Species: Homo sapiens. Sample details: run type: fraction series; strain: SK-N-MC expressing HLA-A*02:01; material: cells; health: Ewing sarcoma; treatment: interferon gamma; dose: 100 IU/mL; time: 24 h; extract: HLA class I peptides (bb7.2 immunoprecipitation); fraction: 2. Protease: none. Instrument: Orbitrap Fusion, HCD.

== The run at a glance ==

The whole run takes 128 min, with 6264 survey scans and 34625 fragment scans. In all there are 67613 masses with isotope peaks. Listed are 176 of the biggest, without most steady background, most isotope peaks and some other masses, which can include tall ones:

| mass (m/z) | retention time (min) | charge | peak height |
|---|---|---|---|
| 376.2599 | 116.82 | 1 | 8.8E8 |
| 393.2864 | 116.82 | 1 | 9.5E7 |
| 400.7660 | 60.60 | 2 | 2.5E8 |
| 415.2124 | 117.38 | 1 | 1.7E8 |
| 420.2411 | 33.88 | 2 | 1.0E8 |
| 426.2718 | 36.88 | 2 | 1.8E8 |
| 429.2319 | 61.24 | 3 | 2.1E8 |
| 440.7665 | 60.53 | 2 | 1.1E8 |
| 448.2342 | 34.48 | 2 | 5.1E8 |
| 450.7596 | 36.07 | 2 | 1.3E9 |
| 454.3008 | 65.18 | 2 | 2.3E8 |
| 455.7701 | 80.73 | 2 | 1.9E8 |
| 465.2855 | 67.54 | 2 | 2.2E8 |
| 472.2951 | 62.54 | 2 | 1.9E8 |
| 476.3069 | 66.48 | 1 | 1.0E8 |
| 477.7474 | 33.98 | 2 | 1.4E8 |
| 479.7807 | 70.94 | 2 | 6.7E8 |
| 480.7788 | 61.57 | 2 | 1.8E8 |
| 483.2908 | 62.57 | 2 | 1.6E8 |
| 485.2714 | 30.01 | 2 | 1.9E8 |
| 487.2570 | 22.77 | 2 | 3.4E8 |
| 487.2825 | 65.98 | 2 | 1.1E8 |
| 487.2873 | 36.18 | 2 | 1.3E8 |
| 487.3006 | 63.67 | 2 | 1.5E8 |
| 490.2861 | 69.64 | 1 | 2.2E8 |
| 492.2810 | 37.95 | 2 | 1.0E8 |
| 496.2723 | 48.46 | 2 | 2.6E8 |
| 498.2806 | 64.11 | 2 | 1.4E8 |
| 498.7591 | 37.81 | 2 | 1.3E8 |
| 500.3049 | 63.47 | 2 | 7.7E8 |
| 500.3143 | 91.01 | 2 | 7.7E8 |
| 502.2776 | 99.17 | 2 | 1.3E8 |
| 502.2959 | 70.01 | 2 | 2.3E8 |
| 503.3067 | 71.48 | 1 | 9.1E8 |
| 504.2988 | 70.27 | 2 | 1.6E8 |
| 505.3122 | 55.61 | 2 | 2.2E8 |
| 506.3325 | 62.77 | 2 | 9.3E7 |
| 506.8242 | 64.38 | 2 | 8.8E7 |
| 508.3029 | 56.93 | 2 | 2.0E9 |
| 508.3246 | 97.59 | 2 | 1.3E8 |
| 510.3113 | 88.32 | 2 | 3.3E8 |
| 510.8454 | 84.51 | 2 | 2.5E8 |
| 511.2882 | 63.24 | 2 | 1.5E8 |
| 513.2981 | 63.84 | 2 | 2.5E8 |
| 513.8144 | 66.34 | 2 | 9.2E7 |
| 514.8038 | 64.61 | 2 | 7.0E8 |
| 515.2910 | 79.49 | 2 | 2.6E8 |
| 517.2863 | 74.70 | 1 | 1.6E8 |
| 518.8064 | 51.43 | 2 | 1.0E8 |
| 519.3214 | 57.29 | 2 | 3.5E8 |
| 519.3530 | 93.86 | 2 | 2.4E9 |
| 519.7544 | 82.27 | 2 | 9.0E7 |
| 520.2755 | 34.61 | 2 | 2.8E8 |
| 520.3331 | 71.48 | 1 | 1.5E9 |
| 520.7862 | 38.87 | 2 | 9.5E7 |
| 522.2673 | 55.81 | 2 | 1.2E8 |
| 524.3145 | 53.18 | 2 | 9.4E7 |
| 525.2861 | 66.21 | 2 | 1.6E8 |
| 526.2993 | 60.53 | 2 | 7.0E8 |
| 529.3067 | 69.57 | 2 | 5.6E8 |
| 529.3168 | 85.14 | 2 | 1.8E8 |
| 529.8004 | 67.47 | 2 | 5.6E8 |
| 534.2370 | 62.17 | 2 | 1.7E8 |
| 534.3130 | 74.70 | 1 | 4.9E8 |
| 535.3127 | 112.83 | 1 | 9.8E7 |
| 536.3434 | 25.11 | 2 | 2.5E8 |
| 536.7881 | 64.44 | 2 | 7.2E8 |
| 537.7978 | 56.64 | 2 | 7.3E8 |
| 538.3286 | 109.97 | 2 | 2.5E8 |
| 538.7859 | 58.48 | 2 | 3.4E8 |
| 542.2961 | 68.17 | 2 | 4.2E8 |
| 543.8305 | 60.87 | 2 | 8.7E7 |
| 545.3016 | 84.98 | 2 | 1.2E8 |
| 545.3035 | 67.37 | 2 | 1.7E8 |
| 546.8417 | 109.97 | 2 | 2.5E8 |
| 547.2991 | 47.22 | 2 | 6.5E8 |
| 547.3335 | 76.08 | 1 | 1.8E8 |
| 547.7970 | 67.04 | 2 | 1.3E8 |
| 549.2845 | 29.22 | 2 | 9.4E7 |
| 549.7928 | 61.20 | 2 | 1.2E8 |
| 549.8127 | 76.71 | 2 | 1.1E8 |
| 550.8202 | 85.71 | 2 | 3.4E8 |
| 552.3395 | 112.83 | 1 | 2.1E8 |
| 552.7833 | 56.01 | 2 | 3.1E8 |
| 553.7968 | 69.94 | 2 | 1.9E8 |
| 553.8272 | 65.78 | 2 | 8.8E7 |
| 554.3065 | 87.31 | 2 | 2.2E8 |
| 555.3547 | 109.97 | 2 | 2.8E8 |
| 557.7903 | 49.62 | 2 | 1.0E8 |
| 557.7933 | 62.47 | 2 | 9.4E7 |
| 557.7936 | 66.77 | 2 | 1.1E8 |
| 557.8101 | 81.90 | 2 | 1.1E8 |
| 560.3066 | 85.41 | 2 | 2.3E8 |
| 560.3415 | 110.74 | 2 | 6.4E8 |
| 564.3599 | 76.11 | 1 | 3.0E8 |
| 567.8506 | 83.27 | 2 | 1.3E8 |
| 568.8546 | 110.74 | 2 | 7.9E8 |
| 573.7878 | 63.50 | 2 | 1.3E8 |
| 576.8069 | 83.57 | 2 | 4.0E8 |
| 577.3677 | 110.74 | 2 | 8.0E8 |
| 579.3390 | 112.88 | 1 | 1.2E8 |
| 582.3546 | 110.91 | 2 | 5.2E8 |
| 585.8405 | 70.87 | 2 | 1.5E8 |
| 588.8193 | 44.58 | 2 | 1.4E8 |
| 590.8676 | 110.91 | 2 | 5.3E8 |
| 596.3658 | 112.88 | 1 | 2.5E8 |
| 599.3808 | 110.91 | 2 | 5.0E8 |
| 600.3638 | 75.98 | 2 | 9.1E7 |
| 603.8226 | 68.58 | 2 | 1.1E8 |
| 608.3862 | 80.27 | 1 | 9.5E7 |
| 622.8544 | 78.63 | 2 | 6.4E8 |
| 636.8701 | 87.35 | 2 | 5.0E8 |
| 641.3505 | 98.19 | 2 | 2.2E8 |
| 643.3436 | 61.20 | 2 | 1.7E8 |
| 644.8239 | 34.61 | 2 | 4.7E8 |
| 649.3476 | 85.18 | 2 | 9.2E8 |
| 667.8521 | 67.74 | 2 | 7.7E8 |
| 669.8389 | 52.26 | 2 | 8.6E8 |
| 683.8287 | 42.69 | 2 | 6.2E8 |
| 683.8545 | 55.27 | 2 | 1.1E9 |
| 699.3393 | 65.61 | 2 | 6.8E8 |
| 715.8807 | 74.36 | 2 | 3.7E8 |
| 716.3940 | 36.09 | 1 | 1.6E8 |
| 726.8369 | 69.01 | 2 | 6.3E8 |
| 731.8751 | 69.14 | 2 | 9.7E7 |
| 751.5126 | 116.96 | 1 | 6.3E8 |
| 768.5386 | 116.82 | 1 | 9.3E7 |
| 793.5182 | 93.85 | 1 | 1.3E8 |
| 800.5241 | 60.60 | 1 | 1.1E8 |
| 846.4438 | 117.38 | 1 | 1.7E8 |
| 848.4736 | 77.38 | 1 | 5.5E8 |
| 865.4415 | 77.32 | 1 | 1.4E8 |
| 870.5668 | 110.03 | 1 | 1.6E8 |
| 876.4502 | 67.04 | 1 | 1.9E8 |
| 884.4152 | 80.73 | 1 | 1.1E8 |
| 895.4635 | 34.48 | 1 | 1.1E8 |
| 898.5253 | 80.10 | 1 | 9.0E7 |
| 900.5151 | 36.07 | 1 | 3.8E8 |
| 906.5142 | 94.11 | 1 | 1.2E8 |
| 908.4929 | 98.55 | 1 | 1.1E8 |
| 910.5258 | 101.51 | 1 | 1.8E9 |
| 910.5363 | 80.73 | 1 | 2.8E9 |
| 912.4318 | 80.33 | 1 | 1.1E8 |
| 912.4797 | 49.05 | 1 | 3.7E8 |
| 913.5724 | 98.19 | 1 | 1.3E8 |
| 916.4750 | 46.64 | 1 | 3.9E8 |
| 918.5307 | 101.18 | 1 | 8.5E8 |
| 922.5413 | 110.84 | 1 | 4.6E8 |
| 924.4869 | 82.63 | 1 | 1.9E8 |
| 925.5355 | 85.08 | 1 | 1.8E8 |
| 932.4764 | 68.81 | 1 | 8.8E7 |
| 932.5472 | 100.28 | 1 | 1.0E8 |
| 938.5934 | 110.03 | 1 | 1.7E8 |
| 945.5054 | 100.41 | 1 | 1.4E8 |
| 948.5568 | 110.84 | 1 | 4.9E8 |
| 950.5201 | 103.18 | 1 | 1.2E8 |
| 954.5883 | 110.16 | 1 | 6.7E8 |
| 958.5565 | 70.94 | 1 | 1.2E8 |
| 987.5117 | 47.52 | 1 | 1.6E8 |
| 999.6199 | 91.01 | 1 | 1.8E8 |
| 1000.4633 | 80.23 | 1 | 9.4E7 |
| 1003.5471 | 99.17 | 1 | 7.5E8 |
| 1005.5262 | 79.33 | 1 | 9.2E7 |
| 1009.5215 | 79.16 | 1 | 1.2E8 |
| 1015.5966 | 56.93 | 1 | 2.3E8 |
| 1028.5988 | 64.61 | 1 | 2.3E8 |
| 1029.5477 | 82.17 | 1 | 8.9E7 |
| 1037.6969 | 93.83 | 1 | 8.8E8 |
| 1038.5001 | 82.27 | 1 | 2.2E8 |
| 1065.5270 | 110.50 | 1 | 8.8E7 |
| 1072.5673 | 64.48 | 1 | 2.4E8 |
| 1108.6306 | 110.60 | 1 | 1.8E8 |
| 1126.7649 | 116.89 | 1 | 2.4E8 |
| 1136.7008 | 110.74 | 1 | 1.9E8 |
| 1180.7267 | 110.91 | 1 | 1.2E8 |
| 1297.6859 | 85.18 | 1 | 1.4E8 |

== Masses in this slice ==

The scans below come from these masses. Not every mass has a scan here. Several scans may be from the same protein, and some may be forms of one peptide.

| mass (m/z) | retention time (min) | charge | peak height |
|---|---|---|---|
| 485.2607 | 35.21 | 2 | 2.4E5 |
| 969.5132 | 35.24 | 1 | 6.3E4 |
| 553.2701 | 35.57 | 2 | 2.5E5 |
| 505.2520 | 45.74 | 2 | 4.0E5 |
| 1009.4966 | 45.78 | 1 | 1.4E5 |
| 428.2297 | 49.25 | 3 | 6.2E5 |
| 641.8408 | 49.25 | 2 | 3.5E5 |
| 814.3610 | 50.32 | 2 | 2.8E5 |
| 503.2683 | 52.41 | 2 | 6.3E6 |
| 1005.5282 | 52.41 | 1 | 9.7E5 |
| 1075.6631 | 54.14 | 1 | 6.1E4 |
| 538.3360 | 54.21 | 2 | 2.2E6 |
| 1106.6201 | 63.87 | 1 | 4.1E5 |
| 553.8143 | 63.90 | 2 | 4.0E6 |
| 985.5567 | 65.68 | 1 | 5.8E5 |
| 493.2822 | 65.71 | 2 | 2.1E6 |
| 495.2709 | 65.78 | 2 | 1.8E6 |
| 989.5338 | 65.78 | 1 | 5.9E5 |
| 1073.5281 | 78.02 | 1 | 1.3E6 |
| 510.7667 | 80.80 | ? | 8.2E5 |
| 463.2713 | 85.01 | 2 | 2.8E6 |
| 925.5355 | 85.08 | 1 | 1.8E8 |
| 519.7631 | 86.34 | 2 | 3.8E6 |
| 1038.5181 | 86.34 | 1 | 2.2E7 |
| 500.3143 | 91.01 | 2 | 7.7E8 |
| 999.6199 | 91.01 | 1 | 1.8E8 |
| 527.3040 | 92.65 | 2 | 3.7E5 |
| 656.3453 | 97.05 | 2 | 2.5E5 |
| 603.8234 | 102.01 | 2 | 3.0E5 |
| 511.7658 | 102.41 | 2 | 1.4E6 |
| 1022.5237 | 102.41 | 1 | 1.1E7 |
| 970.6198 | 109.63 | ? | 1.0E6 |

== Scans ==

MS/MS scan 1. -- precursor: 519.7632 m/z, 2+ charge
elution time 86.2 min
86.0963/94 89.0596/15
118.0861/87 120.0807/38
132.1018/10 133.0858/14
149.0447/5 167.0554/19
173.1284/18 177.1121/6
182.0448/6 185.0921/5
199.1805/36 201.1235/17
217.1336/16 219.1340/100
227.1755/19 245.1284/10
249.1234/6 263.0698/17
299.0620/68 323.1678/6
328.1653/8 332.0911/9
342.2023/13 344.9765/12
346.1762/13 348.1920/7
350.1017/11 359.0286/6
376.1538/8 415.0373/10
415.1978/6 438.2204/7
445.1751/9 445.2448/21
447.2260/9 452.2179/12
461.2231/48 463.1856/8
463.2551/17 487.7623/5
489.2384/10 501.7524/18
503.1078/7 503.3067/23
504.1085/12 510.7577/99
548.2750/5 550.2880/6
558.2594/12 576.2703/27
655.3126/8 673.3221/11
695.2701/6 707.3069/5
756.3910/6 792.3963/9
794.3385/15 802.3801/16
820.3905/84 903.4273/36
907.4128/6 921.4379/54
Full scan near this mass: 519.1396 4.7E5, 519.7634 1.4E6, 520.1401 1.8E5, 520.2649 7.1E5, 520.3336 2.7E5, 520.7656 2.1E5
Interpreted peaks:
118.0861 y1 +V
219.1340 y2 +T
463.2551 y4 +PF
550.2880 y5 +S
227.1755 b2 +IL
342.2023 b3 +D
489.2384 b4 +M[Oxidation]
576.2703 b5 +S
673.3221 b6 +P
820.3905 b7 +F
921.4379 b8 +T
201.1235 y2-H2O
348.1920 y3-H2O
445.2448 y4-H2O
794.3385 y7-H2O
558.2594 b5-H2O
655.3126 b6-H2O
756.3910 b7-CH4SO
802.3801 b7-H2O
903.4273 b8-H2O
199.1805 a2
548.2750 a5
792.3963 a7
487.7623 parent-CH4SO(2+)
510.7577 parent-H2O(2+)
185.0921 int. SP
217.1336 int. PF-CO
245.1284 int. PF
249.1234 int. FT
263.0698 int. DM[Oxidation]
328.1653 int. PFT-H2O
332.0911 int. DM[Oxidation]S-H2O
346.1762 int. PFT
350.1017 int. DM[Oxidation]S
376.1538 int. LDM[Oxidation]
463.1856 int. LDM[Oxidation]S
86.0963 L/I immonium
120.0807 F immonium
First choice: ILDM[Oxidation]SPFTV 0.99
From: H(+)/Cl(-) exchange transporter 3 (CLCN3, P51790)

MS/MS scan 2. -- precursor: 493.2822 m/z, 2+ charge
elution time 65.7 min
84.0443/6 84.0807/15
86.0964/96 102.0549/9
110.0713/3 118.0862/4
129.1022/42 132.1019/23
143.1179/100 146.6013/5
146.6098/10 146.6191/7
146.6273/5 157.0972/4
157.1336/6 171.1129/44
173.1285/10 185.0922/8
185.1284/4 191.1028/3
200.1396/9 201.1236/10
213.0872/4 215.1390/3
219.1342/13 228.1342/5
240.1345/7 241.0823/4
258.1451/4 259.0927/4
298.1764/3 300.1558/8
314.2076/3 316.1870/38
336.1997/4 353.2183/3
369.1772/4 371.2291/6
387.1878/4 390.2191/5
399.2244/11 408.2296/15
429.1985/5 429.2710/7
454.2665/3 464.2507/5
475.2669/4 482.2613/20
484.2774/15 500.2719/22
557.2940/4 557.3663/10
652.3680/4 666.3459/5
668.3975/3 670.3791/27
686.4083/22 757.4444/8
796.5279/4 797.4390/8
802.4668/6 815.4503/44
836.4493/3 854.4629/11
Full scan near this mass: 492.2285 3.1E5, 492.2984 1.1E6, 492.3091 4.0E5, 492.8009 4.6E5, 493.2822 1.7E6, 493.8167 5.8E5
Interpreted peaks:
132.1019 y1 +L
219.1342 y2 +S
316.1870 y3 +P
429.2710 y4 +L
557.3663 y5 +K
686.4083 y6 +E
815.4503 y7 +E
408.2296 y7(2+)
171.1129 b2 +GL
300.1558 b3 +E
429.1985 b4 +E
557.2940 b5 +K
670.3791 b6 +L
854.4629 b8 +PS
201.1236 y2-H2O
298.1764 y3-H2O
668.3975 y6-H2O
797.4390 y7-H2O
399.2244 y7-H2O(2+)
652.3680 b6-H2O
836.4493 b8-H2O
143.1179 a2
484.2774 parent-H2O(2+)
157.0972 int. PS-CO
185.0922 int. PS
240.1345 int. EK-H2O
241.0823 int. EE-H2O
258.1451 int. EK
259.0927 int. EE
353.2183 int. EKL-H2O
369.1772 int. EEK-H2O
371.2291 int. EKL
387.1878 int. EEK
500.2719 int. LEEK
84.0443 E-H2O immonium
84.0807 K-NH3 immonium
86.0964 L/I immonium
102.0549 E immonium
First choice: GLEEKLPSL 0.99
From: Conserved oligomeric Golgi complex subunit 2 (COG2, Q14746)

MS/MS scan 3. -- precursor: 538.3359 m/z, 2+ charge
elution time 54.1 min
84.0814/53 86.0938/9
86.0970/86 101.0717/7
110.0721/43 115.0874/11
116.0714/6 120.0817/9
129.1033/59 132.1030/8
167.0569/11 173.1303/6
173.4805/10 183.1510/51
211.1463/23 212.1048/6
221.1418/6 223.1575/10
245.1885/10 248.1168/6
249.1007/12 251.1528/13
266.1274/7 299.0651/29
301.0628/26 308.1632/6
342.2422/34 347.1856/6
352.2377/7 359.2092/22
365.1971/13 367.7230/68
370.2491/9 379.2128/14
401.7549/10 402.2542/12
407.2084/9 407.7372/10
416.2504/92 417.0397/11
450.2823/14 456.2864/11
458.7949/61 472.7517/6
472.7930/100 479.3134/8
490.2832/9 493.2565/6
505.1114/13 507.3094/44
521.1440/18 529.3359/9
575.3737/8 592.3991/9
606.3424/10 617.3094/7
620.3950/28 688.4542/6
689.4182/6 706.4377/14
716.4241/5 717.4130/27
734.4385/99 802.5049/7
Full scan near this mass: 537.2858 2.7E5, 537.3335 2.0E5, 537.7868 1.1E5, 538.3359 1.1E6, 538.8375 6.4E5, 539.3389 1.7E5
Interpreted peaks:
132.1030 y1 +L
245.1885 y2 +L
342.2422 y3 +P
456.2864 y4 +N
706.4377 y6 +HI
370.2491 b3 +KLQ
507.3094 b4 +H
620.3950 b5 +I
734.4385 b6 +N
367.7230 b6(2+)
416.2504 b7(2+) +P
472.7930 b8(2+) +L
352.2377 b3-H2O
490.2832 b4-NH3
716.4241 b6-H2O
717.4130 b6-NH3
359.2092 b6-NH3(2+)
407.7372 b7-NH3(2+)
479.3134 a4
592.3991 a5
529.3359 parent-H2O(2+)
183.1510 int. PL-CO
211.1463 int. PL
212.1048 int. NP
223.1575 int. HI-CO
251.1528 int. HI
266.1274 int. QH
365.1971 int. HIN
379.2128 int. LQH
493.2565 int. QHIN
84.0814 K-NH3 immonium
86.0970 L/I immonium
101.0717 Q immonium
110.0721 H immonium
First choice: KLQHINPLL 0.99
From: Mini-chromosome maintenance complex-binding protein (MCMBP, Q9BTE3)

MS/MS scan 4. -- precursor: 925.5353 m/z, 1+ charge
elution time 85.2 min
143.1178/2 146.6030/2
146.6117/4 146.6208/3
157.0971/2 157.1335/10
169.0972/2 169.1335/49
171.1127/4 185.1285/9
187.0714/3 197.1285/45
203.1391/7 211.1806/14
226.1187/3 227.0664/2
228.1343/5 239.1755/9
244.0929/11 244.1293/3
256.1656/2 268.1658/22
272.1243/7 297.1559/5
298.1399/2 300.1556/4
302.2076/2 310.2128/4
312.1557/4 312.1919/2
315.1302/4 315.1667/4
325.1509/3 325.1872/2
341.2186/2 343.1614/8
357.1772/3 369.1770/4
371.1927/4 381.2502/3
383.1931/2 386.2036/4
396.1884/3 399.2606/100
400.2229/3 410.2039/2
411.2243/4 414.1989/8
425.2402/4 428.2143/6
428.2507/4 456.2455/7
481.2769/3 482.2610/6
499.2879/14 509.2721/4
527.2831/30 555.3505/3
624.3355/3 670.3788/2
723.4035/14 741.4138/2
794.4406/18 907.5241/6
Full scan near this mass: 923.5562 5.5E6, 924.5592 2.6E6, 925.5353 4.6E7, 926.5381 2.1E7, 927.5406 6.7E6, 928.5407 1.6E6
Interpreted peaks:
203.1391 y2 +AL
302.2076 y3 +V
399.2606 y4 +P
555.3505 y6 +GV
670.3788 y7 +D
741.4138 y8 +A
185.1285 b2 +AL
256.1656 b3 +A
371.1927 b4 +D
428.2143 b5 +G
527.2831 b6 +V
624.3355 b7 +P
723.4035 b8 +V
794.4406 b9 +A
381.2502 y4-H2O
410.2039 b5-H2O
509.2721 b6-H2O
157.1335 a2
499.2879 a6
907.5241 parent-H2O
143.1178 int. VA-CO
157.0971 int. GV
169.1335 int. VP-CO
171.1127 int. VA
187.0714 int. AD
197.1285 int. VP
244.0929 int. ADG
268.1658 int. PVA
272.1243 int. DGV
300.1556 int. LAD
343.1614 int. ADGV
357.1772 int. LADG
369.1770 int. DGVP
First choice: ALADGVPVAL 0.98
From: AP-5 complex subunit beta-1 (AP5B1, Q2VPB7)

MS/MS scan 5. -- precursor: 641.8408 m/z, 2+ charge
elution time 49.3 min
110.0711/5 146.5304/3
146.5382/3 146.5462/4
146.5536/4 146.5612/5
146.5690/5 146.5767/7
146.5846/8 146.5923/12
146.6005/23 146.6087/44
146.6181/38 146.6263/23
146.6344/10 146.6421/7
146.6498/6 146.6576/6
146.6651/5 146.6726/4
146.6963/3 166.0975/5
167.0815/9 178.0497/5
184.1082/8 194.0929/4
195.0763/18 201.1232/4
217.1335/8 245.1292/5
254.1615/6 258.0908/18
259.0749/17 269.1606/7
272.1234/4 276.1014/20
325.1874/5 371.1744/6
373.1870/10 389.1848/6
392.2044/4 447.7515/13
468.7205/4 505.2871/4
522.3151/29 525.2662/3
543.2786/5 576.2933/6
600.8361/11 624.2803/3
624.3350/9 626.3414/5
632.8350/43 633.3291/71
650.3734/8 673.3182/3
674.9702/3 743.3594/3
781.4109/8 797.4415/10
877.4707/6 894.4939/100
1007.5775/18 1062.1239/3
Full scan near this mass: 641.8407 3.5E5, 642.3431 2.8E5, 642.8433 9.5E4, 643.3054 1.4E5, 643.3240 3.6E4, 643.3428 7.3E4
Interpreted peaks:
269.1606 y2 +HL
522.3151 y4 +PR
650.3734 y5 +Q
797.4415 y6 +F
894.4939 y7 +P
447.7515 y7(2+)
1007.5775 y8 +I
276.1014 b2 +QM[Oxidation]
389.1848 b3 +I
576.2933 b9(2+)
505.2871 y4-NH3
877.4707 y7-NH3
258.0908 b2-H2O
259.0749 b2-NH3
325.1874 b3-CH4SO
371.1744 b3-H2O
743.3594 b6-H2O
632.8350 parent-H2O(2+)
633.3291 parent-NH3(2+)
217.1335 int. PF-CO
245.1292 int. PF
254.1615 int. PR
373.1870 int. PFQ
626.3414 int. PFQPR
110.0711 H immonium
First choice: QM[Oxidation]IPFQPRHL 0.99
From: Cleavage stimulation factor subunit 3 (CSTF3, Q12996)

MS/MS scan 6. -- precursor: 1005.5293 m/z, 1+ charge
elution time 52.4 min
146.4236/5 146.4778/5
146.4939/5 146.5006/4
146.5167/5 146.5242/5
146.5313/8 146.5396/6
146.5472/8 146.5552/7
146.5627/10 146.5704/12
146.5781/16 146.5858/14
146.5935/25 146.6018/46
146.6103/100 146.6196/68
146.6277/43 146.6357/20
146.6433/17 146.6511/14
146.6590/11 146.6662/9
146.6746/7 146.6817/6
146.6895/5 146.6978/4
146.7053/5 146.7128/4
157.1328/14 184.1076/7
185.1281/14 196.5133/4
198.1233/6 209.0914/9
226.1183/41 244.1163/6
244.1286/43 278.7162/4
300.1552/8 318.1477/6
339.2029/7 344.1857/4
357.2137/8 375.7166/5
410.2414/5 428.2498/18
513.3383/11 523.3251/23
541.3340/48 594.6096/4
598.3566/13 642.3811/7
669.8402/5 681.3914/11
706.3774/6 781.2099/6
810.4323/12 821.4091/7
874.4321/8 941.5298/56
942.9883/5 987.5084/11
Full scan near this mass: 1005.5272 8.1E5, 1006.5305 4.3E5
Interpreted peaks:
706.3774 y6
821.4091 y7 +D
185.1281 b2 +AL
300.1552 b3 +D
428.2498 b4 +K
541.3340 b5 +I
598.3566 b6 +G
874.4321 b8 +M[Oxidation]E
642.3811 y6-CH4SO
410.2414 b4-H2O
523.3251 b5-H2O
681.3914 b7-CH4SO
810.4323 b8-CH4SO
157.1328 a2
513.3383 a5
941.5298 parent-CH4SO
987.5084 parent-H2O
First choice: ALDKIGM[Oxidation]EI 0.99
From: Cleavage stimulation factor subunit 3 (CSTF3, Q12996)

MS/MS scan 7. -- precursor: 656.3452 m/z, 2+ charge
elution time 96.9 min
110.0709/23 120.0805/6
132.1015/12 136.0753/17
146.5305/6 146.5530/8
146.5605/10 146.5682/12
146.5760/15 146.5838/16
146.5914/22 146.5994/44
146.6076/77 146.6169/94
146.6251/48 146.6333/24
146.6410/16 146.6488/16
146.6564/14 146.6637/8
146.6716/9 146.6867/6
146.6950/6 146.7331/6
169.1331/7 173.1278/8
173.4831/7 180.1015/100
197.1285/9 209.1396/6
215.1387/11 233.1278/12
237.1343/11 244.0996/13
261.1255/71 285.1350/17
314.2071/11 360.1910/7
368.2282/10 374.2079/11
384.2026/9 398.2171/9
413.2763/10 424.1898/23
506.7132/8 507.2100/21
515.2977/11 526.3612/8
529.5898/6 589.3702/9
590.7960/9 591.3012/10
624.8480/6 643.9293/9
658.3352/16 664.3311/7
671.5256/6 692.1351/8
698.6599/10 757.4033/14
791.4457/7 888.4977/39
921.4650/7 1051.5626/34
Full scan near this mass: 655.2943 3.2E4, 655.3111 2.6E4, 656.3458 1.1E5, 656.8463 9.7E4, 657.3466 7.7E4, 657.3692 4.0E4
Interpreted peaks:
132.1015 y1 +L
368.2282 y3 +HV
515.2977 y4 +F
791.4457 y6 +YI
888.4977 y7 +P
1051.5626 y8 +Y
261.1255 b2 +LM[Oxidation]
424.1898 b3 +Y
590.7960 b9(2+)
197.1285 b2-CH4SO
360.1910 b3-CH4SO
374.2079 int. PYI
384.2026 int. FHV
398.2171 int. IFH
658.3352 int. PYIFH
757.4033 int. PYIFHV
110.0709 H immonium
120.0805 F immonium
136.0753 Y immonium
591.3012 b9(2+) M+1
First choice: LM[Oxidation]YPYIFHVL 0.99
From: Constitutive coactivator of PPAR-gamma-like protein 1 (FAM120A, Q9NZB2)

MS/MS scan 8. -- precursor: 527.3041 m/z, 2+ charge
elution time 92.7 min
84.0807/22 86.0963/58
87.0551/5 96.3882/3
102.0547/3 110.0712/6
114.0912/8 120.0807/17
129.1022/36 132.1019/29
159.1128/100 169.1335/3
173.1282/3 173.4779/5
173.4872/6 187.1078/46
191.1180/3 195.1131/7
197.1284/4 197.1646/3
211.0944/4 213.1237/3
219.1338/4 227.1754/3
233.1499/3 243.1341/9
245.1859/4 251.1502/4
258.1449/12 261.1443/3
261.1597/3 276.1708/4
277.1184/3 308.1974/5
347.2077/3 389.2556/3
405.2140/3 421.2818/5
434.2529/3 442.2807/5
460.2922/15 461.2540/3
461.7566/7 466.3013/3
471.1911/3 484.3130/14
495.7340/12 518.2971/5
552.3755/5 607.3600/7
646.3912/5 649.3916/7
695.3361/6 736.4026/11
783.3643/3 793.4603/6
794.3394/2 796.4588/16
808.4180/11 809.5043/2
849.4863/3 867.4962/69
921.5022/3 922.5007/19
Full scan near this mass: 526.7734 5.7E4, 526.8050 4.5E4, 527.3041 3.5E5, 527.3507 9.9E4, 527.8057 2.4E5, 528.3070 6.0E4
Interpreted peaks:
132.1019 y1 +L
261.1443 y2 +E
649.3916 y5 +KIF
796.4588 y6 +F
867.4962 y7 +A
434.2529 y7(2+)
187.1078 b2 +SV
258.1449 b3 +A
405.2140 b4 +F
646.3912 b6 +KI
793.4603 b7 +F
922.5007 b8 +E
461.7566 b8(2+)
114.0912 y1-H2O
243.1341 y2-H2O
849.4863 y7-H2O
159.1128 a2
518.2971 parent-H2O(2+)
261.1597 int. IF
276.1708 int. FK
277.1184 int. FE
347.2077 int. AFK
389.2556 int. FKI
460.2922 int. AFKI
84.0807 K-NH3 immonium
86.0963 L/I immonium
102.0547 E immonium
120.0807 F immonium
First choice: SVAFKIFEL 0.99
From: Cleavage stimulation factor subunit 3 (CSTF3, Q12996)

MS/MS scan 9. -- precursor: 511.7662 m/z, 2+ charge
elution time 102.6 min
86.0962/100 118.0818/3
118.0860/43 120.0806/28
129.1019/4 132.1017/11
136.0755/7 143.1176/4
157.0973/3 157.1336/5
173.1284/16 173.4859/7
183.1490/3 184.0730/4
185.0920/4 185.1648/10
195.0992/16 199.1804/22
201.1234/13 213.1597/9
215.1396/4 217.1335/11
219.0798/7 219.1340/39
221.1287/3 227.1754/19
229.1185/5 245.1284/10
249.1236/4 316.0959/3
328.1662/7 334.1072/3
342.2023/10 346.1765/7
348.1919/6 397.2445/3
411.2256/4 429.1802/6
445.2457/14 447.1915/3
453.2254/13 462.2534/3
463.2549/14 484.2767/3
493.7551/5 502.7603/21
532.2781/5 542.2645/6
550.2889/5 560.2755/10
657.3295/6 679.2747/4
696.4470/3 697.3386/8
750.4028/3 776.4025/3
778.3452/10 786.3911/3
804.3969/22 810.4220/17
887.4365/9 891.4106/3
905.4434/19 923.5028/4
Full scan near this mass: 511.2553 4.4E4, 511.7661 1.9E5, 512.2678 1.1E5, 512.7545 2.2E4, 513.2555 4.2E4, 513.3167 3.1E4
Relative to scan 1, the neutral mass is about 15.99 Da lighter. Shared peaks include that scan's b2, b3, y1, y2, y4 and y5. Moved by the same mass: that scan's b5 to 560.2755, b6 to 657.3295, b7 to 804.3969, b8 to 905.4434.
Interpreted peaks:
118.0860 y1 +V
219.1340 y2 +T
463.2549 y4 +PF
550.2889 y5 +S
227.1754 b2 +IL
342.2023 b3 +D
560.2755 b5 +MS
657.3295 b6 +P
804.3969 b7 +F
905.4434 b8 +T
201.1234 y2-H2O
348.1919 y3-H2O
445.2457 y4-H2O
532.2781 y5-H2O
778.3452 y7-H2O
542.2645 b5-H2O
786.3911 b7-H2O
887.4365 b8-H2O
199.1804 a2
776.4025 a7
502.7603 parent-H2O(2+)
157.0973 int. SP-CO
185.0920 int. SP
217.1335 int. PF-CO
219.0798 int. MS
221.1287 int. FT-CO
229.1185 int. LD
245.1284 int. PF
249.1236 int. FT
316.0959 int. DMS-H2O
328.1662 int. PFT-H2O
334.1072 int. DMS
346.1765 int. PFT
447.1915 int. LDMS
86.0962 L/I immonium
120.0806 F immonium
First choice: ILDMSPFTV 0.99
From: H(+)/Cl(-) exchange transporter 3 (CLCN3, P51790)

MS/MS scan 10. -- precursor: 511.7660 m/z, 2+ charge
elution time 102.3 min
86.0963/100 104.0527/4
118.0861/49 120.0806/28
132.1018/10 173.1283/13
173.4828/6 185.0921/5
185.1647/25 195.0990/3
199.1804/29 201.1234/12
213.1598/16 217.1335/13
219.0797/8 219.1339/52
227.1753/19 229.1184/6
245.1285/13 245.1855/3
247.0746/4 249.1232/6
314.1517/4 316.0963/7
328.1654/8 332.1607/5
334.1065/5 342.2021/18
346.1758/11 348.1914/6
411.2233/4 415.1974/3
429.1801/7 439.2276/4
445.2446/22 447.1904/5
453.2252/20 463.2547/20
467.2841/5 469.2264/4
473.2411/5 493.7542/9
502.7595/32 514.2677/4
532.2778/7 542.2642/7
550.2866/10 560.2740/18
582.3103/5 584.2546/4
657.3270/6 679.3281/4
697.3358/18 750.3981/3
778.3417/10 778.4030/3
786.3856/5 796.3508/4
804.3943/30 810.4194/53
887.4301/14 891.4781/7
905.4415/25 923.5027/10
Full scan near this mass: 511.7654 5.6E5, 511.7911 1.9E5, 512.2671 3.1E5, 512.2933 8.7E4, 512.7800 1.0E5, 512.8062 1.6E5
Same precursor as scan 9 and at about the same time. The peaks in common include scan 9's b5, b6, b7, b8, y1, y2, y4 and y5.
Interpreted peaks:
118.0861 y1 +V
219.1339 y2 +T
463.2547 y4 +PF
550.2866 y5 +S
796.3508 y7 +DM
227.1753 b2 +IL
342.2021 b3 +D
473.2411 b4 +M
560.2740 b5 +S
657.3270 b6 +P
804.3943 b7 +F
905.4415 b8 +T
201.1234 y2-H2O
348.1914 y3-H2O
445.2446 y4-H2O
532.2778 y5-H2O
778.3417 y7-H2O
542.2642 b5-H2O
786.3856 b7-H2O
887.4301 b8-H2O
199.1804 a2
502.7595 parent-H2O(2+)
185.0921 int. SP
217.1335 int. PF-CO
219.0797 int. MS
229.1184 int. LD
245.1285 int. PF
247.0746 int. DM
249.1232 int. FT
314.1517 int. SPF-H2O
316.0963 int. DMS-H2O
328.1654 int. PFT-H2O
332.1607 int. SPF
334.1065 int. DMS
346.1758 int. PFT
447.1904 int. LDMS
86.0963 L/I immonium
104.0527 M immonium
120.0806 F immonium
First choice: ILDMSPFTV 0.99
From: H(+)/Cl(-) exchange transporter 3 (CLCN3, P51790)

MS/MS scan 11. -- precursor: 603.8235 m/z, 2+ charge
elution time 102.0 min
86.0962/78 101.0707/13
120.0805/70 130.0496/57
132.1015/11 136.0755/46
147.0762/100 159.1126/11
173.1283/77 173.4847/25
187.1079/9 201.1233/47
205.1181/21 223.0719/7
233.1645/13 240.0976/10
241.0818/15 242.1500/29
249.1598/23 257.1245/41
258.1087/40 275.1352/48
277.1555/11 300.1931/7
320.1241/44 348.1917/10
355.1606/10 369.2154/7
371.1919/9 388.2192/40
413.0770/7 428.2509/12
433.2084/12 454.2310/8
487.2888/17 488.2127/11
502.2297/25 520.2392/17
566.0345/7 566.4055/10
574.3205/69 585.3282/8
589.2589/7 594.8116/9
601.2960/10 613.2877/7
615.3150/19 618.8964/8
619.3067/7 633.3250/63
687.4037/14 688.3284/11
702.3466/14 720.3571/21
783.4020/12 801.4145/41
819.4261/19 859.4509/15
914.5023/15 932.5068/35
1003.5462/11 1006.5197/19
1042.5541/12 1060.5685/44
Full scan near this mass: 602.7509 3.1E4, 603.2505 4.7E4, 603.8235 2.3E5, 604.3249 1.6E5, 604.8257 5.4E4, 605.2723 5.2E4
Interpreted peaks:
147.0762 y1 +Q
275.1352 y2 +Q
388.2192 y3 +L
487.2888 y4 +V
574.3205 y5 +S
687.4037 y6 +I
859.4509 y8 +GD
1006.5197 y9 +F
201.1233 b2 +SL
348.1917 b3 +F
520.2392 b5 +GD
633.3250 b6 +I
720.3571 b7 +S
819.4261 b8 +V
932.5068 b9 +L
1060.5685 b10 +Q
130.0496 y1-NH3
257.1245 y2-H2O
258.1087 y2-NH3
371.1919 y3-NH3
502.2297 b5-H2O
615.3150 b6-H2O
702.3466 b7-H2O
801.4145 b8-H2O
914.5023 b9-H2O
1042.5541 b10-H2O
173.1283 a2
594.8116 parent-H2O(2+)
159.1126 int. SV-CO
187.1079 int. SV
242.1500 int. LQ
300.1931 int. ISV
320.1241 int. FGD
428.2509 int. SVLQ
433.2084 int. LFGD
86.0962 L/I immonium
101.0707 Q immonium
120.0805 F immonium
First choice: SLFGDISVLQQ 0.99
From: F-box only protein 33 (FBXO33, Q7Z6M2)

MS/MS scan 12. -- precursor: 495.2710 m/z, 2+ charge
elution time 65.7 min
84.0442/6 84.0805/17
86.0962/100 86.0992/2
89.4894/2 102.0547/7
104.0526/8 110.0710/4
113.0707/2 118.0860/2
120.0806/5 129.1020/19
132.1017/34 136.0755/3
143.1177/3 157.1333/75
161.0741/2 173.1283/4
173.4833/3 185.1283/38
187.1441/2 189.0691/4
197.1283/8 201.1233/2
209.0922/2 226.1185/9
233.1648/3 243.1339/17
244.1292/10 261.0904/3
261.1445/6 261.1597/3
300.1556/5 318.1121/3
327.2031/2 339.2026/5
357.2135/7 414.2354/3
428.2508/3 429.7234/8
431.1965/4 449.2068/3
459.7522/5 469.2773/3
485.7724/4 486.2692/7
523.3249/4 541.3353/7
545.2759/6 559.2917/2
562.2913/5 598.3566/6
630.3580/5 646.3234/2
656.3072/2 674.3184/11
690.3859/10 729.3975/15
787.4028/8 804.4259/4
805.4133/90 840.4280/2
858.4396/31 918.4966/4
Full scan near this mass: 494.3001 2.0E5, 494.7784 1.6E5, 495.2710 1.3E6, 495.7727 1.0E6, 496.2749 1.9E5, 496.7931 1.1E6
Against scan 6, this peptide measures about 15.99 Da lighter. Shared peaks include scan 6's b2, b3, b4, b5 and b6. Shifted by that mass: that scan's b8 to 858.4396, y6 to 690.3859, y7 to 805.4133.
Interpreted peaks:
132.1017 y1 +I
261.1445 y2 +E
449.2068 y4 +GM
562.2913 y5 +I
690.3859 y6 +K
805.4133 y7 +D
918.4966 y8 +L
459.7522 y8(2+)
185.1283 b2 +AL
300.1556 b3 +D
428.2508 b4 +K
541.3353 b5 +I
598.3566 b6 +G
729.3975 b7 +M
858.4396 b8 +E
429.7234 b8(2+)
243.1339 y2-H2O
431.1965 y4-H2O
787.4028 y7-H2O
523.3249 b5-H2O
840.4280 b8-H2O
157.1333 a2
486.2692 parent-H2O(2+)
161.0741 int. GM-CO
189.0691 int. GM
244.1292 int. DK
261.0904 int. ME
318.1121 int. GME
357.2135 int. LDK
414.2354 int. DKIG
84.0442 E-H2O immonium
84.0805 K-NH3 immonium
86.0962 L/I immonium
102.0547 E immonium
104.0526 M immonium
First choice: ALDKIGMEI 0.99
From: Cleavage stimulation factor subunit 3 (CSTF3, Q12996)

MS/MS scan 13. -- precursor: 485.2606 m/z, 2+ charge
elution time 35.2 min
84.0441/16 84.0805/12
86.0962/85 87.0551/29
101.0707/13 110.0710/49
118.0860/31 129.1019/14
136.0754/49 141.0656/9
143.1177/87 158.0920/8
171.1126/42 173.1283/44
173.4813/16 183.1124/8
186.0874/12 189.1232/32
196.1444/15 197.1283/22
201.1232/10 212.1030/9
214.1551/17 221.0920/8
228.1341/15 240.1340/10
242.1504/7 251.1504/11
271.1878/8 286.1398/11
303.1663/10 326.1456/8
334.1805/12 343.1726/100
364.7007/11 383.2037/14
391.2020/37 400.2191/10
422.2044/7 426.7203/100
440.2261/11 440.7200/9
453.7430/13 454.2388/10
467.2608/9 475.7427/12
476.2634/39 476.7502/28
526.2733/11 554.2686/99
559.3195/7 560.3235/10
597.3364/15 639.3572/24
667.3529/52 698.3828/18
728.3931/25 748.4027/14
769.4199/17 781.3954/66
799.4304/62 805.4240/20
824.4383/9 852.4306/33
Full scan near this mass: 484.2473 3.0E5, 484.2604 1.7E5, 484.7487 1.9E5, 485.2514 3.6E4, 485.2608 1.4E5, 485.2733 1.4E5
Interpreted peaks:
118.0860 y1 +V
189.1232 y2 +A
303.1663 y3 +N
343.1726 b3 +RAD
440.2261 b4 +P
554.2686 b5 +N
667.3529 b6 +L
334.1805 b6(2+)
781.3954 b7 +N
391.2020 b7(2+)
852.4306 b8 +A
426.7203 b8(2+)
171.1126 y2-H2O
286.1398 y3-NH3
326.1456 b3-NH3
212.1030 b4-NH3(2+)
526.2733 a5
639.3572 a6
824.4383 a8
476.7502 parent-NH3(2+)
158.0920 int. NA-CO
186.0874 int. NA
228.1341 int. NL
86.0962 L/I immonium
87.0551 N immonium
First choice: RADPNLNAV 0.99
From: Deubiquitinase MYSM1 (MYSM1, Q5VVJ2)

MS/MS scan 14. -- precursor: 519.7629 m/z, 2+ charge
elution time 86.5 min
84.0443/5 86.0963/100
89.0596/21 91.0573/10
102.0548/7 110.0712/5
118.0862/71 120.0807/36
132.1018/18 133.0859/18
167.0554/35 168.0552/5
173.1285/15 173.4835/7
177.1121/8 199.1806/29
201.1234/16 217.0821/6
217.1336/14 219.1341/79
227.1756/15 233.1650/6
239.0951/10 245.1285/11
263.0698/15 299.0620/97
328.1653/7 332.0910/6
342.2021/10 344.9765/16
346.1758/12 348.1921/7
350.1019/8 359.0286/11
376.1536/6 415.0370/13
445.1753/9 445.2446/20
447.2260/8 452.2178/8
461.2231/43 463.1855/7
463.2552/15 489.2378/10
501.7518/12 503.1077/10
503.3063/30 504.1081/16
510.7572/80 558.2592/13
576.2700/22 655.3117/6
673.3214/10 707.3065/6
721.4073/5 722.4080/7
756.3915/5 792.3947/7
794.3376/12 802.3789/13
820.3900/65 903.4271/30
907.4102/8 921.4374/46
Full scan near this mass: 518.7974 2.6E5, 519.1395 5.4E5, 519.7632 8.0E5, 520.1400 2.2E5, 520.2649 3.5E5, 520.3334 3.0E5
The same precursor as scan 1 and at about the same time. Shared peaks include scan 1's b4, b5, b6, b7, b8, y1, y2 and y4.
Interpreted peaks:
118.0862 y1 +V
219.1341 y2 +T
463.2552 y4 +PF
227.1756 b2 +IL
342.2021 b3 +D
489.2378 b4 +M[Oxidation]
576.2700 b5 +S
673.3214 b6 +P
820.3900 b7 +F
921.4374 b8 +T
201.1234 y2-H2O
348.1921 y3-H2O
445.2446 y4-H2O
794.3376 y7-H2O
558.2592 b5-H2O
655.3117 b6-H2O
756.3915 b7-CH4SO
802.3789 b7-H2O
903.4271 b8-H2O
199.1806 a2
792.3947 a7
510.7572 parent-H2O(2+)
217.1336 int. PF-CO
245.1285 int. PF
263.0698 int. DM[Oxidation]
328.1653 int. PFT-H2O
332.0910 int. DM[Oxidation]S-H2O
346.1758 int. PFT
350.1019 int. DM[Oxidation]S
376.1536 int. LDM[Oxidation]
463.1855 int. LDM[Oxidation]S
86.0963 L/I immonium
120.0807 F immonium
First choice: ILDM[Oxidation]SPFTV 0.99
From: H(+)/Cl(-) exchange transporter 3 (CLCN3, P51790)

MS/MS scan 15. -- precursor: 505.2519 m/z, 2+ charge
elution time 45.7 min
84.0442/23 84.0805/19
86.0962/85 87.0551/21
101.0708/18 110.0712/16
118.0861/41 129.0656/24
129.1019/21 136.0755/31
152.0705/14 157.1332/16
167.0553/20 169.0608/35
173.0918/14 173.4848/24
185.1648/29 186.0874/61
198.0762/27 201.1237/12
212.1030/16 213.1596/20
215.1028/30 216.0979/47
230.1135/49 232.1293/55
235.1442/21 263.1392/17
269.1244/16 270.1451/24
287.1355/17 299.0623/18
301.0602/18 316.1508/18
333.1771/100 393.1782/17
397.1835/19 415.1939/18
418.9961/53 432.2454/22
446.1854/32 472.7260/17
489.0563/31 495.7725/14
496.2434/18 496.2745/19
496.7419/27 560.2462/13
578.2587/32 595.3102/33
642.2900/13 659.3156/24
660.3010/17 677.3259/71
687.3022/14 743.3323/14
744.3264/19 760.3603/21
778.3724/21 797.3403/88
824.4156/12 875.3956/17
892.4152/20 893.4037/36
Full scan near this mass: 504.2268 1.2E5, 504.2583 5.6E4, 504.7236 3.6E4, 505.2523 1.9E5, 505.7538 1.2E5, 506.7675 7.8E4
Interpreted peaks:
118.0861 y1 +V
232.1293 y2 +N
333.1771 y3 +T
432.2454 y4 +V
595.3102 y5 +Y
824.4156 y7 +TQ
186.0874 b2 +GQ
287.1355 b3 +T
415.1939 b4 +Q
578.2587 b5 +Y
677.3259 b6 +V
778.3724 b7 +T
892.4152 b8 +N
215.1028 y2-NH3
316.1508 y3-NH3
169.0608 b2-NH3
269.1244 b3-H2O
397.1835 b4-H2O
560.2462 b5-H2O
659.3156 b6-H2O
660.3010 b6-NH3
760.3603 b7-H2O
875.3956 b8-NH3
496.2434 parent-H2O(2+)
496.7419 parent-NH3(2+)
201.1237 int. VT
212.1030 int. QT-H2O
216.0979 int. TN
230.1135 int. QT
235.1442 int. YV-CO
263.1392 int. YV
393.1782 int. TQY
84.0442 Q-NH3 immonium
87.0551 N immonium
101.0708 Q immonium
136.0755 Y immonium
First choice: GQTQYVTNV 0.99
From: Transcription factor Sp1 (SP1, P08047)

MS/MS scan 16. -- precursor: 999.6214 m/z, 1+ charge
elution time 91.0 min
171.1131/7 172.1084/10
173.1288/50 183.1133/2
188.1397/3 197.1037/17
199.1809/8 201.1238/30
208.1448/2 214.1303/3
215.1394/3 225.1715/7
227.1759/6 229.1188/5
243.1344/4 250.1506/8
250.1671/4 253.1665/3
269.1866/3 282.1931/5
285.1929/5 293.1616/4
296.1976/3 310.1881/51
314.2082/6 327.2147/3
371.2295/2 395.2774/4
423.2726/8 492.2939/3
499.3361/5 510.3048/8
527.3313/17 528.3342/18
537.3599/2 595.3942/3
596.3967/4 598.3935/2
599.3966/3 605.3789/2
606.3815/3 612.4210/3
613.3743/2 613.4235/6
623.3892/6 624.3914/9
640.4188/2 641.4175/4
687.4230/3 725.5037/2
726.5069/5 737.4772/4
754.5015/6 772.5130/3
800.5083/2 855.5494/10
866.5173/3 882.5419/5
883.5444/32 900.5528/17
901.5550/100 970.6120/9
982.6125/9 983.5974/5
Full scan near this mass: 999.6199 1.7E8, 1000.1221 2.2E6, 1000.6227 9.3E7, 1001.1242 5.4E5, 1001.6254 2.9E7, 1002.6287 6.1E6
Interpreted peaks:
201.1238 b2 +SI
314.2082 b3 +I
371.2295 b4 +G
527.3313 b5 +R
640.4188 b6 +L
882.5419 b8 +LE
229.1188 y2-H2O
510.3048 b5-NH3
623.3892 b6-NH3
173.1288 a2
499.3361 a5
612.4210 a6
327.2147 int. IGR
First choice: SIIGRLLEV 0.99
From: Serine/threonine-protein phosphatase PP1-alpha catalytic subunit (PPP1CA, P62136)

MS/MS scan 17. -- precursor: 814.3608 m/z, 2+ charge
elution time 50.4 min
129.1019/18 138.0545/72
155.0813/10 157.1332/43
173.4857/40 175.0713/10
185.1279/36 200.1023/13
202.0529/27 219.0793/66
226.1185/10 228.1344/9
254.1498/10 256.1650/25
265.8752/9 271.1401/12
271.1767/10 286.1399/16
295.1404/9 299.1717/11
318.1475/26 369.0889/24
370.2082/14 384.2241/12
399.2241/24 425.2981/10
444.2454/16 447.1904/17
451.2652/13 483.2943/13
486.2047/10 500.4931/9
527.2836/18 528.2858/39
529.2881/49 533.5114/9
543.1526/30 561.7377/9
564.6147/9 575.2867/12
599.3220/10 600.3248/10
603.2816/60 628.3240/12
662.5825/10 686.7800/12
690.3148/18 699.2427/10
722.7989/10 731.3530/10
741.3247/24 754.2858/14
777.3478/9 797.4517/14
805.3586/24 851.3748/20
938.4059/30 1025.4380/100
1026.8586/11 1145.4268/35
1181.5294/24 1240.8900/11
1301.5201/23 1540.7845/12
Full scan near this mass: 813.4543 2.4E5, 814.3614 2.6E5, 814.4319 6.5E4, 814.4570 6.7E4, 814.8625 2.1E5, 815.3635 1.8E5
Interpreted peaks: nothing assigned
First choice: no confident match

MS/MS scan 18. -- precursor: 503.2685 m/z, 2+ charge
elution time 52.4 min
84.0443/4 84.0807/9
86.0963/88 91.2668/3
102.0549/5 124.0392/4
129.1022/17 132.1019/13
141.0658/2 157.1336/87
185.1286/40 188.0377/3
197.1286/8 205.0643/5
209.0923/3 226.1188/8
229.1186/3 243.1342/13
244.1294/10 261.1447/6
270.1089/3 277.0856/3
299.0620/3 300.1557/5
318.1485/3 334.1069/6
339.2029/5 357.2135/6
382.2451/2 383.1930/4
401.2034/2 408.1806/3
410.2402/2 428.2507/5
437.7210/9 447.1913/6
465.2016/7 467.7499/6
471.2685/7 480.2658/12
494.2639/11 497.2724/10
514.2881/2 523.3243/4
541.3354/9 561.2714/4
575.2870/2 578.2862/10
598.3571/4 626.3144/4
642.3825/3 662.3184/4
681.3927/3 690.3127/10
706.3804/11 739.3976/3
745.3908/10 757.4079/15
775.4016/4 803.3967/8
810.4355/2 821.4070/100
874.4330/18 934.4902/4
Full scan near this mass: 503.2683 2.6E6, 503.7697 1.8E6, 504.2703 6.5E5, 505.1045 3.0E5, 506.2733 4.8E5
Same neutral mass as scan 6, at another charge and at about the same time. Shared peaks include that scan's b2, b3, b4, b5, b6, b8, y6 and y7.
Interpreted peaks:
132.1019 y1 +I
261.1447 y2 +E
408.1806 y3 +M[Oxidation]
465.2016 y4 +G
578.2862 y5 +I
706.3804 y6 +K
821.4070 y7 +D
934.4902 y8 +L
467.7499 y8(2+)
185.1286 b2 +AL
300.1557 b3 +D
428.2507 b4 +K
541.3354 b5 +I
598.3571 b6 +G
745.3908 b7 +M[Oxidation]
874.4330 b8 +E
437.7210 b8(2+)
243.1342 y2-H2O
401.2034 y4-CH4SO
447.1913 y4-H2O
514.2881 y5-CH4SO
642.3825 y6-CH4SO
757.4079 y7-CH4SO
803.3967 y7-H2O
410.2402 b4-H2O
523.3243 b5-H2O
681.3927 b7-CH4SO
810.4355 b8-CH4SO
157.1336 a2
471.2685 parent-CH4SO(2+)
494.2639 parent-H2O(2+)
205.0643 int. GM[Oxidation]
229.1186 int. LD
244.1294 int. DK
277.0856 int. M[Oxidation]E
318.1485 int. IGM[Oxidation]
334.1069 int. GM[Oxidation]E
357.2135 int. LDK
84.0443 E-H2O immonium
84.0807 K-NH3 immonium
86.0963 L/I immonium
102.0549 E immonium
First choice: ALDKIGM[Oxidation]EI 0.99
From: Cleavage stimulation factor subunit 3 (CSTF3, Q12996)

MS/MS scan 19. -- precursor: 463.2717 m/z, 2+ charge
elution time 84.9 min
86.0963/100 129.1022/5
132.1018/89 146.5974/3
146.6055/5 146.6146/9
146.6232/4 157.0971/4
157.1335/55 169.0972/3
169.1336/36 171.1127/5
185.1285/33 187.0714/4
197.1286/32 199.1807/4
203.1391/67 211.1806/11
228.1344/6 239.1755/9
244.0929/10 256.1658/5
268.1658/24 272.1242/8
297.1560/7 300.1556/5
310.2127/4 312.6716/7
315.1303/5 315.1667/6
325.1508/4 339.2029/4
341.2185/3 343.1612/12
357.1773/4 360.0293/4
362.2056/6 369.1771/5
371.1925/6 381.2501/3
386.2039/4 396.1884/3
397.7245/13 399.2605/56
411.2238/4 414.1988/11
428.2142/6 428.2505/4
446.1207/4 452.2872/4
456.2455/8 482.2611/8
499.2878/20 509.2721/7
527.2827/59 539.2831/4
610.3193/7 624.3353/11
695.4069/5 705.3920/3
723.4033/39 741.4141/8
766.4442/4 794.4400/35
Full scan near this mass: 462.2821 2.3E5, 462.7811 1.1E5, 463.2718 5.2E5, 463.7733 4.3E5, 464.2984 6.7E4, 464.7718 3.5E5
Interpreted peaks:
132.1018 y1 +L
203.1391 y2 +A
399.2605 y4 +PV
187.0714 b2 +GE
244.0929 b3 +G
357.1773 b4 +L
414.1988 b5 +G
527.2827 b6 +L
624.3353 b7 +P
723.4033 b8 +V
794.4400 b9 +A
185.1285 y2-H2O
381.2501 y4-H2O
396.1884 b5-H2O
509.2721 b6-H2O
705.3920 b8-H2O
386.2039 a5
499.2878 a6
695.4069 a8
766.4442 a9
169.1336 int. PV-CO
171.1127 int. GL
197.1286 int. PV
228.1344 int. GLG
268.1658 int. GLP
300.1556 int. EGL
310.2127 int. LPV
341.2185 int. GLGL
86.0963 L/I immonium
First choice: GEGLGLPVAL 0.65 / ALADGVPVAL 0.25
More than one peptide fits the precursor and some of the fragments.

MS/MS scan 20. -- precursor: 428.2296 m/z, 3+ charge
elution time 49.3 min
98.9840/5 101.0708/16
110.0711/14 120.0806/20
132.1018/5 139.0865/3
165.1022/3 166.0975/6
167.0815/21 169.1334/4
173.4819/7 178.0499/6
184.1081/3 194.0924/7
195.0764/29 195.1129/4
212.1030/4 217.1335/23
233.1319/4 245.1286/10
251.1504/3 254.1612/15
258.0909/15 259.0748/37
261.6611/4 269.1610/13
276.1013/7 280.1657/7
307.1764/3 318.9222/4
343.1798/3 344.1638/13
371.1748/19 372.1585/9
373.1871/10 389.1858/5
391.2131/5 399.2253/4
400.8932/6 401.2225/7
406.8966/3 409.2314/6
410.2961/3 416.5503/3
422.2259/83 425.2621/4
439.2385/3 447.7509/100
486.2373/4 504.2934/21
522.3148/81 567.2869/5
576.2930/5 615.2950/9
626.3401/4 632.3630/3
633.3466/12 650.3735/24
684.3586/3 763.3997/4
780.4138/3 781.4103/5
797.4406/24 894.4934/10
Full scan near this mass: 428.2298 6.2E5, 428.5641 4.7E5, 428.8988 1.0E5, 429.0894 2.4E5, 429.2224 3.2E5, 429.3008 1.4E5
The same neutral mass as scan 5, in a different charge state and at about the same time. Shared peaks include that scan's b3, b9(2+), y2, y4, y5, y6, y7 and y7(2+).
Interpreted peaks:
132.1018 y1 +L
269.1610 y2 +H
425.2621 y3 +R
522.3148 y4 +P
261.6611 y4(2+)
650.3735 y5 +Q
797.4406 y6 +F
399.2253 y6(2+)
894.4934 y7 +P
447.7509 y7(2+)
504.2934 y8(2+) +I
276.1013 b2 +QM[Oxidation]
389.1858 b3 +I
486.2373 b4 +P
576.2930 b9(2+)
251.1504 y2-H2O
633.3466 y5-NH3
780.4138 y6-NH3
439.2385 y7-NH3(2+)
212.1030 b2-CH4SO
258.0909 b2-H2O
259.0748 b2-NH3
371.1748 b3-H2O
372.1585 b3-NH3
615.2950 b5-H2O
567.2869 b9-H2O(2+)
101.0708 a1
406.8966 parent-CH4SO(3+)
422.2259 parent-H2O(3+)
217.1335 int. PF-CO
245.1286 int. PF
254.1612 int. PR
373.1871 int. PFQ
626.3401 int. PFQPR
763.3997 int. PFQPRH
110.0711 H immonium
120.0806 F immonium
First choice: QM[Oxidation]IPFQPRHL 0.99
From: Cleavage stimulation factor subunit 3 (CSTF3, Q12996)

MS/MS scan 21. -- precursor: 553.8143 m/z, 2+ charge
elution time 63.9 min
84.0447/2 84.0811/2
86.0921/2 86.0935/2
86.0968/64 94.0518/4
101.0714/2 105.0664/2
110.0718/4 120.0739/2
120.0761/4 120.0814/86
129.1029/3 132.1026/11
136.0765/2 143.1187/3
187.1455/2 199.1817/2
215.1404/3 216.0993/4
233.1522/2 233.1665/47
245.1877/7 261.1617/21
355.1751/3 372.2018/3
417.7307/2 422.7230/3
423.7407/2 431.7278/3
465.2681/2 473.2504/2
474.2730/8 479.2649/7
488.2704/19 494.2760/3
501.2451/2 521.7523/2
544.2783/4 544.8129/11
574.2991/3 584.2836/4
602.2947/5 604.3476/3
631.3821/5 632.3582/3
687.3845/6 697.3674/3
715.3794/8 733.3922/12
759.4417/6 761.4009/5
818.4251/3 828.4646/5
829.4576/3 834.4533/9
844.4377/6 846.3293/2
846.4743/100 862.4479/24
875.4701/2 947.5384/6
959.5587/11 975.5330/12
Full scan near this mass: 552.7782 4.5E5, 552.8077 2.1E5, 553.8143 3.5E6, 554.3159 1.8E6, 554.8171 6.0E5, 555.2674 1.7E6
Interpreted peaks:
132.1026 y1 +L
245.1877 y2 +L
631.3821 y5 +RET
759.4417 y6 +Q
846.4743 y7 +S
423.7407 y7(2+)
959.5587 y8 +L
261.1617 b2 +FL
632.3582 b5 +SQR
761.4009 b6 +E
862.4479 b7 +T
431.7278 b7(2+)
975.5330 b8 +L
488.2704 b8(2+)
828.4646 y7-H2O
372.2018 b6-H2O(2+)
844.4377 b7-H2O
422.7230 b7-H2O(2+)
479.2649 b8-H2O(2+)
233.1665 a2
834.4533 a7
947.5384 a8
544.8129 parent-H2O(2+)
187.1455 int. TL-CO
215.1404 int. TL
216.0993 int. SQ
501.2451 int. SQRE
84.0447 E-H2O immonium
86.0968 L/I immonium
101.0714 Q immonium
120.0814 F immonium
First choice: FLSQRETLL 0.99
From: Cell cycle progression protein 1 (CCPG1, Q9ULG6)

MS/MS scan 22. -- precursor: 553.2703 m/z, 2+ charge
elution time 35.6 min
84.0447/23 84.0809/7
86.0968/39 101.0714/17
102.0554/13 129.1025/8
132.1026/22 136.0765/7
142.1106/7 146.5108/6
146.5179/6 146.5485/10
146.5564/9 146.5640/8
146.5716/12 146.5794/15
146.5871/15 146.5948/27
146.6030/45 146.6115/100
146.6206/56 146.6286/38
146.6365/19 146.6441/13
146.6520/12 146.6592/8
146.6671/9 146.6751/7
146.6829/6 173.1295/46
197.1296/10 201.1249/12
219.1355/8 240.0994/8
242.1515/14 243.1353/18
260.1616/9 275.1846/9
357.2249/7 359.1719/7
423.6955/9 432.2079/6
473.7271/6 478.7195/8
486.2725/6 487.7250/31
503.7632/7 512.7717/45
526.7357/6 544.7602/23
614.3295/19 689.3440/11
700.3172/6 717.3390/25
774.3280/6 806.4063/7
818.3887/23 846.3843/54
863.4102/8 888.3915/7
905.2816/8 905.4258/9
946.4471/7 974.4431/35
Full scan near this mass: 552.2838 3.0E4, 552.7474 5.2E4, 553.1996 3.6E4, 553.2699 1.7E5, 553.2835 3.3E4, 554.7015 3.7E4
Interpreted peaks:
132.1026 y1 +L
260.1616 y2 +Q
905.4258 y7
201.1249 b2 +TV
357.2249 b3 +R
486.2725 b4 +E
614.3295 b5 +Q
717.3390 b6 +C
359.1719 b6(2+)
846.3843 b7 +E
423.6955 b7(2+)
974.4431 b8 +Q
487.7250 b8(2+)
242.1515 y2-H2O
243.1353 y2-NH3
888.3915 y7-NH3
700.3172 b6-NH3
478.7195 b8-H2O(2+)
173.1295 a2
689.3440 a6
818.3887 a7
946.4471 a8
544.7602 parent-NH3(2+)
84.0447 E-H2O immonium
86.0968 L/I immonium
101.0714 Q immonium
102.0554 E immonium
First choice: TVREQCEQL 0.99
From: Cytochrome b-c1 complex subunit 6-like, mitochondrial (UQCRHL, A0A096LP55) (or a close relative)

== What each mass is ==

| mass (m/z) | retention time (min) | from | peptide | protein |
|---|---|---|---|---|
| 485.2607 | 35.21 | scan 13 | RADPNLNAV | MYSM1 |
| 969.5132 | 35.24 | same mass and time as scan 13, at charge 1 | RADPNLNAV | MYSM1 |
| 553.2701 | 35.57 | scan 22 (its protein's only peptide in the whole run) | TVREQCEQL | UQCRHL (or a close relative) (rests on one peptide) |
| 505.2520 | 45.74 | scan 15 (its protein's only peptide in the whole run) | GQTQYVTNV | SP1 (rests on one peptide) |
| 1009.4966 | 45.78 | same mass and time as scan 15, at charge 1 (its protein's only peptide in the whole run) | GQTQYVTNV | SP1 (rests on one peptide) |
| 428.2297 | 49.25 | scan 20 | QM[Oxidation]IPFQPRHL | CSTF3 |
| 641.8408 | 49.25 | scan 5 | QM[Oxidation]IPFQPRHL | CSTF3 |
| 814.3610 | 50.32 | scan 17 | unlabelled | - |
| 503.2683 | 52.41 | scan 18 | ALDKIGM[Oxidation]EI | CSTF3 |
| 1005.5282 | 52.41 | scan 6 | ALDKIGM[Oxidation]EI | CSTF3 |
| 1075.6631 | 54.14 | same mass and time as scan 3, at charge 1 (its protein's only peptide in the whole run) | KLQHINPLL | MCMBP (rests on one peptide) |
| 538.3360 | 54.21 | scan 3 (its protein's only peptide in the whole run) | KLQHINPLL | MCMBP (rests on one peptide) |
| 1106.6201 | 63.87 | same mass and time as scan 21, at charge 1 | FLSQRETLL | CCPG1 |
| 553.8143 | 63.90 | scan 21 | FLSQRETLL | CCPG1 |
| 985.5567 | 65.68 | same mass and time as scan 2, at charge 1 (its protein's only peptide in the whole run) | GLEEKLPSL | COG2 (rests on one peptide) |
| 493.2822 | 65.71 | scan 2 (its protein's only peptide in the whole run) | GLEEKLPSL | COG2 (rests on one peptide) |
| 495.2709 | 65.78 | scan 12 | ALDKIGMEI | CSTF3 |
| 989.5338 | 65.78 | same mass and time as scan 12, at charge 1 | ALDKIGMEI | CSTF3 |
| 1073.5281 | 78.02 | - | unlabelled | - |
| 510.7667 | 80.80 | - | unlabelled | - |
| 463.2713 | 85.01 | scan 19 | GEGLGLPVAL (uncertain) | - |
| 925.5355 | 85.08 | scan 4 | ALADGVPVAL | AP5B1 |
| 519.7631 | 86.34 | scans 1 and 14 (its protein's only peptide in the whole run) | ILDM[Oxidation]SPFTV | CLCN3 (rests on one peptide) |
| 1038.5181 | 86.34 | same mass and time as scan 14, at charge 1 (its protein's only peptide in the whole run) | ILDM[Oxidation]SPFTV | CLCN3 (rests on one peptide) |
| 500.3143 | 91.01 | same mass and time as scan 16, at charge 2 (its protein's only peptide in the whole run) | SIIGRLLEV | PPP1CA (rests on one peptide) |
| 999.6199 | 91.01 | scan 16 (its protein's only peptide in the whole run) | SIIGRLLEV | PPP1CA (rests on one peptide) |
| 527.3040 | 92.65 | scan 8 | SVAFKIFEL | CSTF3 |
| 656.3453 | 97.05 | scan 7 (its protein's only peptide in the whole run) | LM[Oxidation]YPYIFHVL | FAM120A (rests on one peptide) |
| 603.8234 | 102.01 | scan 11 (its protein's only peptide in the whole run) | SLFGDISVLQQ | FBXO33 (rests on one peptide) |
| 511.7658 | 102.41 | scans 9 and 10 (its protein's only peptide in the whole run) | ILDMSPFTV | CLCN3 (rests on one peptide) |
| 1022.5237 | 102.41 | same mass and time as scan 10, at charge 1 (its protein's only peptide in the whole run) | ILDMSPFTV | CLCN3 (rests on one peptide) |
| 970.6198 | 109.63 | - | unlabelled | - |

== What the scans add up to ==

- Scans 5, 6, 8, 12, 18 and 20: 3 peptides of Cleavage stimulation factor subunit 3 (CSTF3, Q12996). These scans cover residues 129-137, 427-435 and 588-597 of its 717 residues.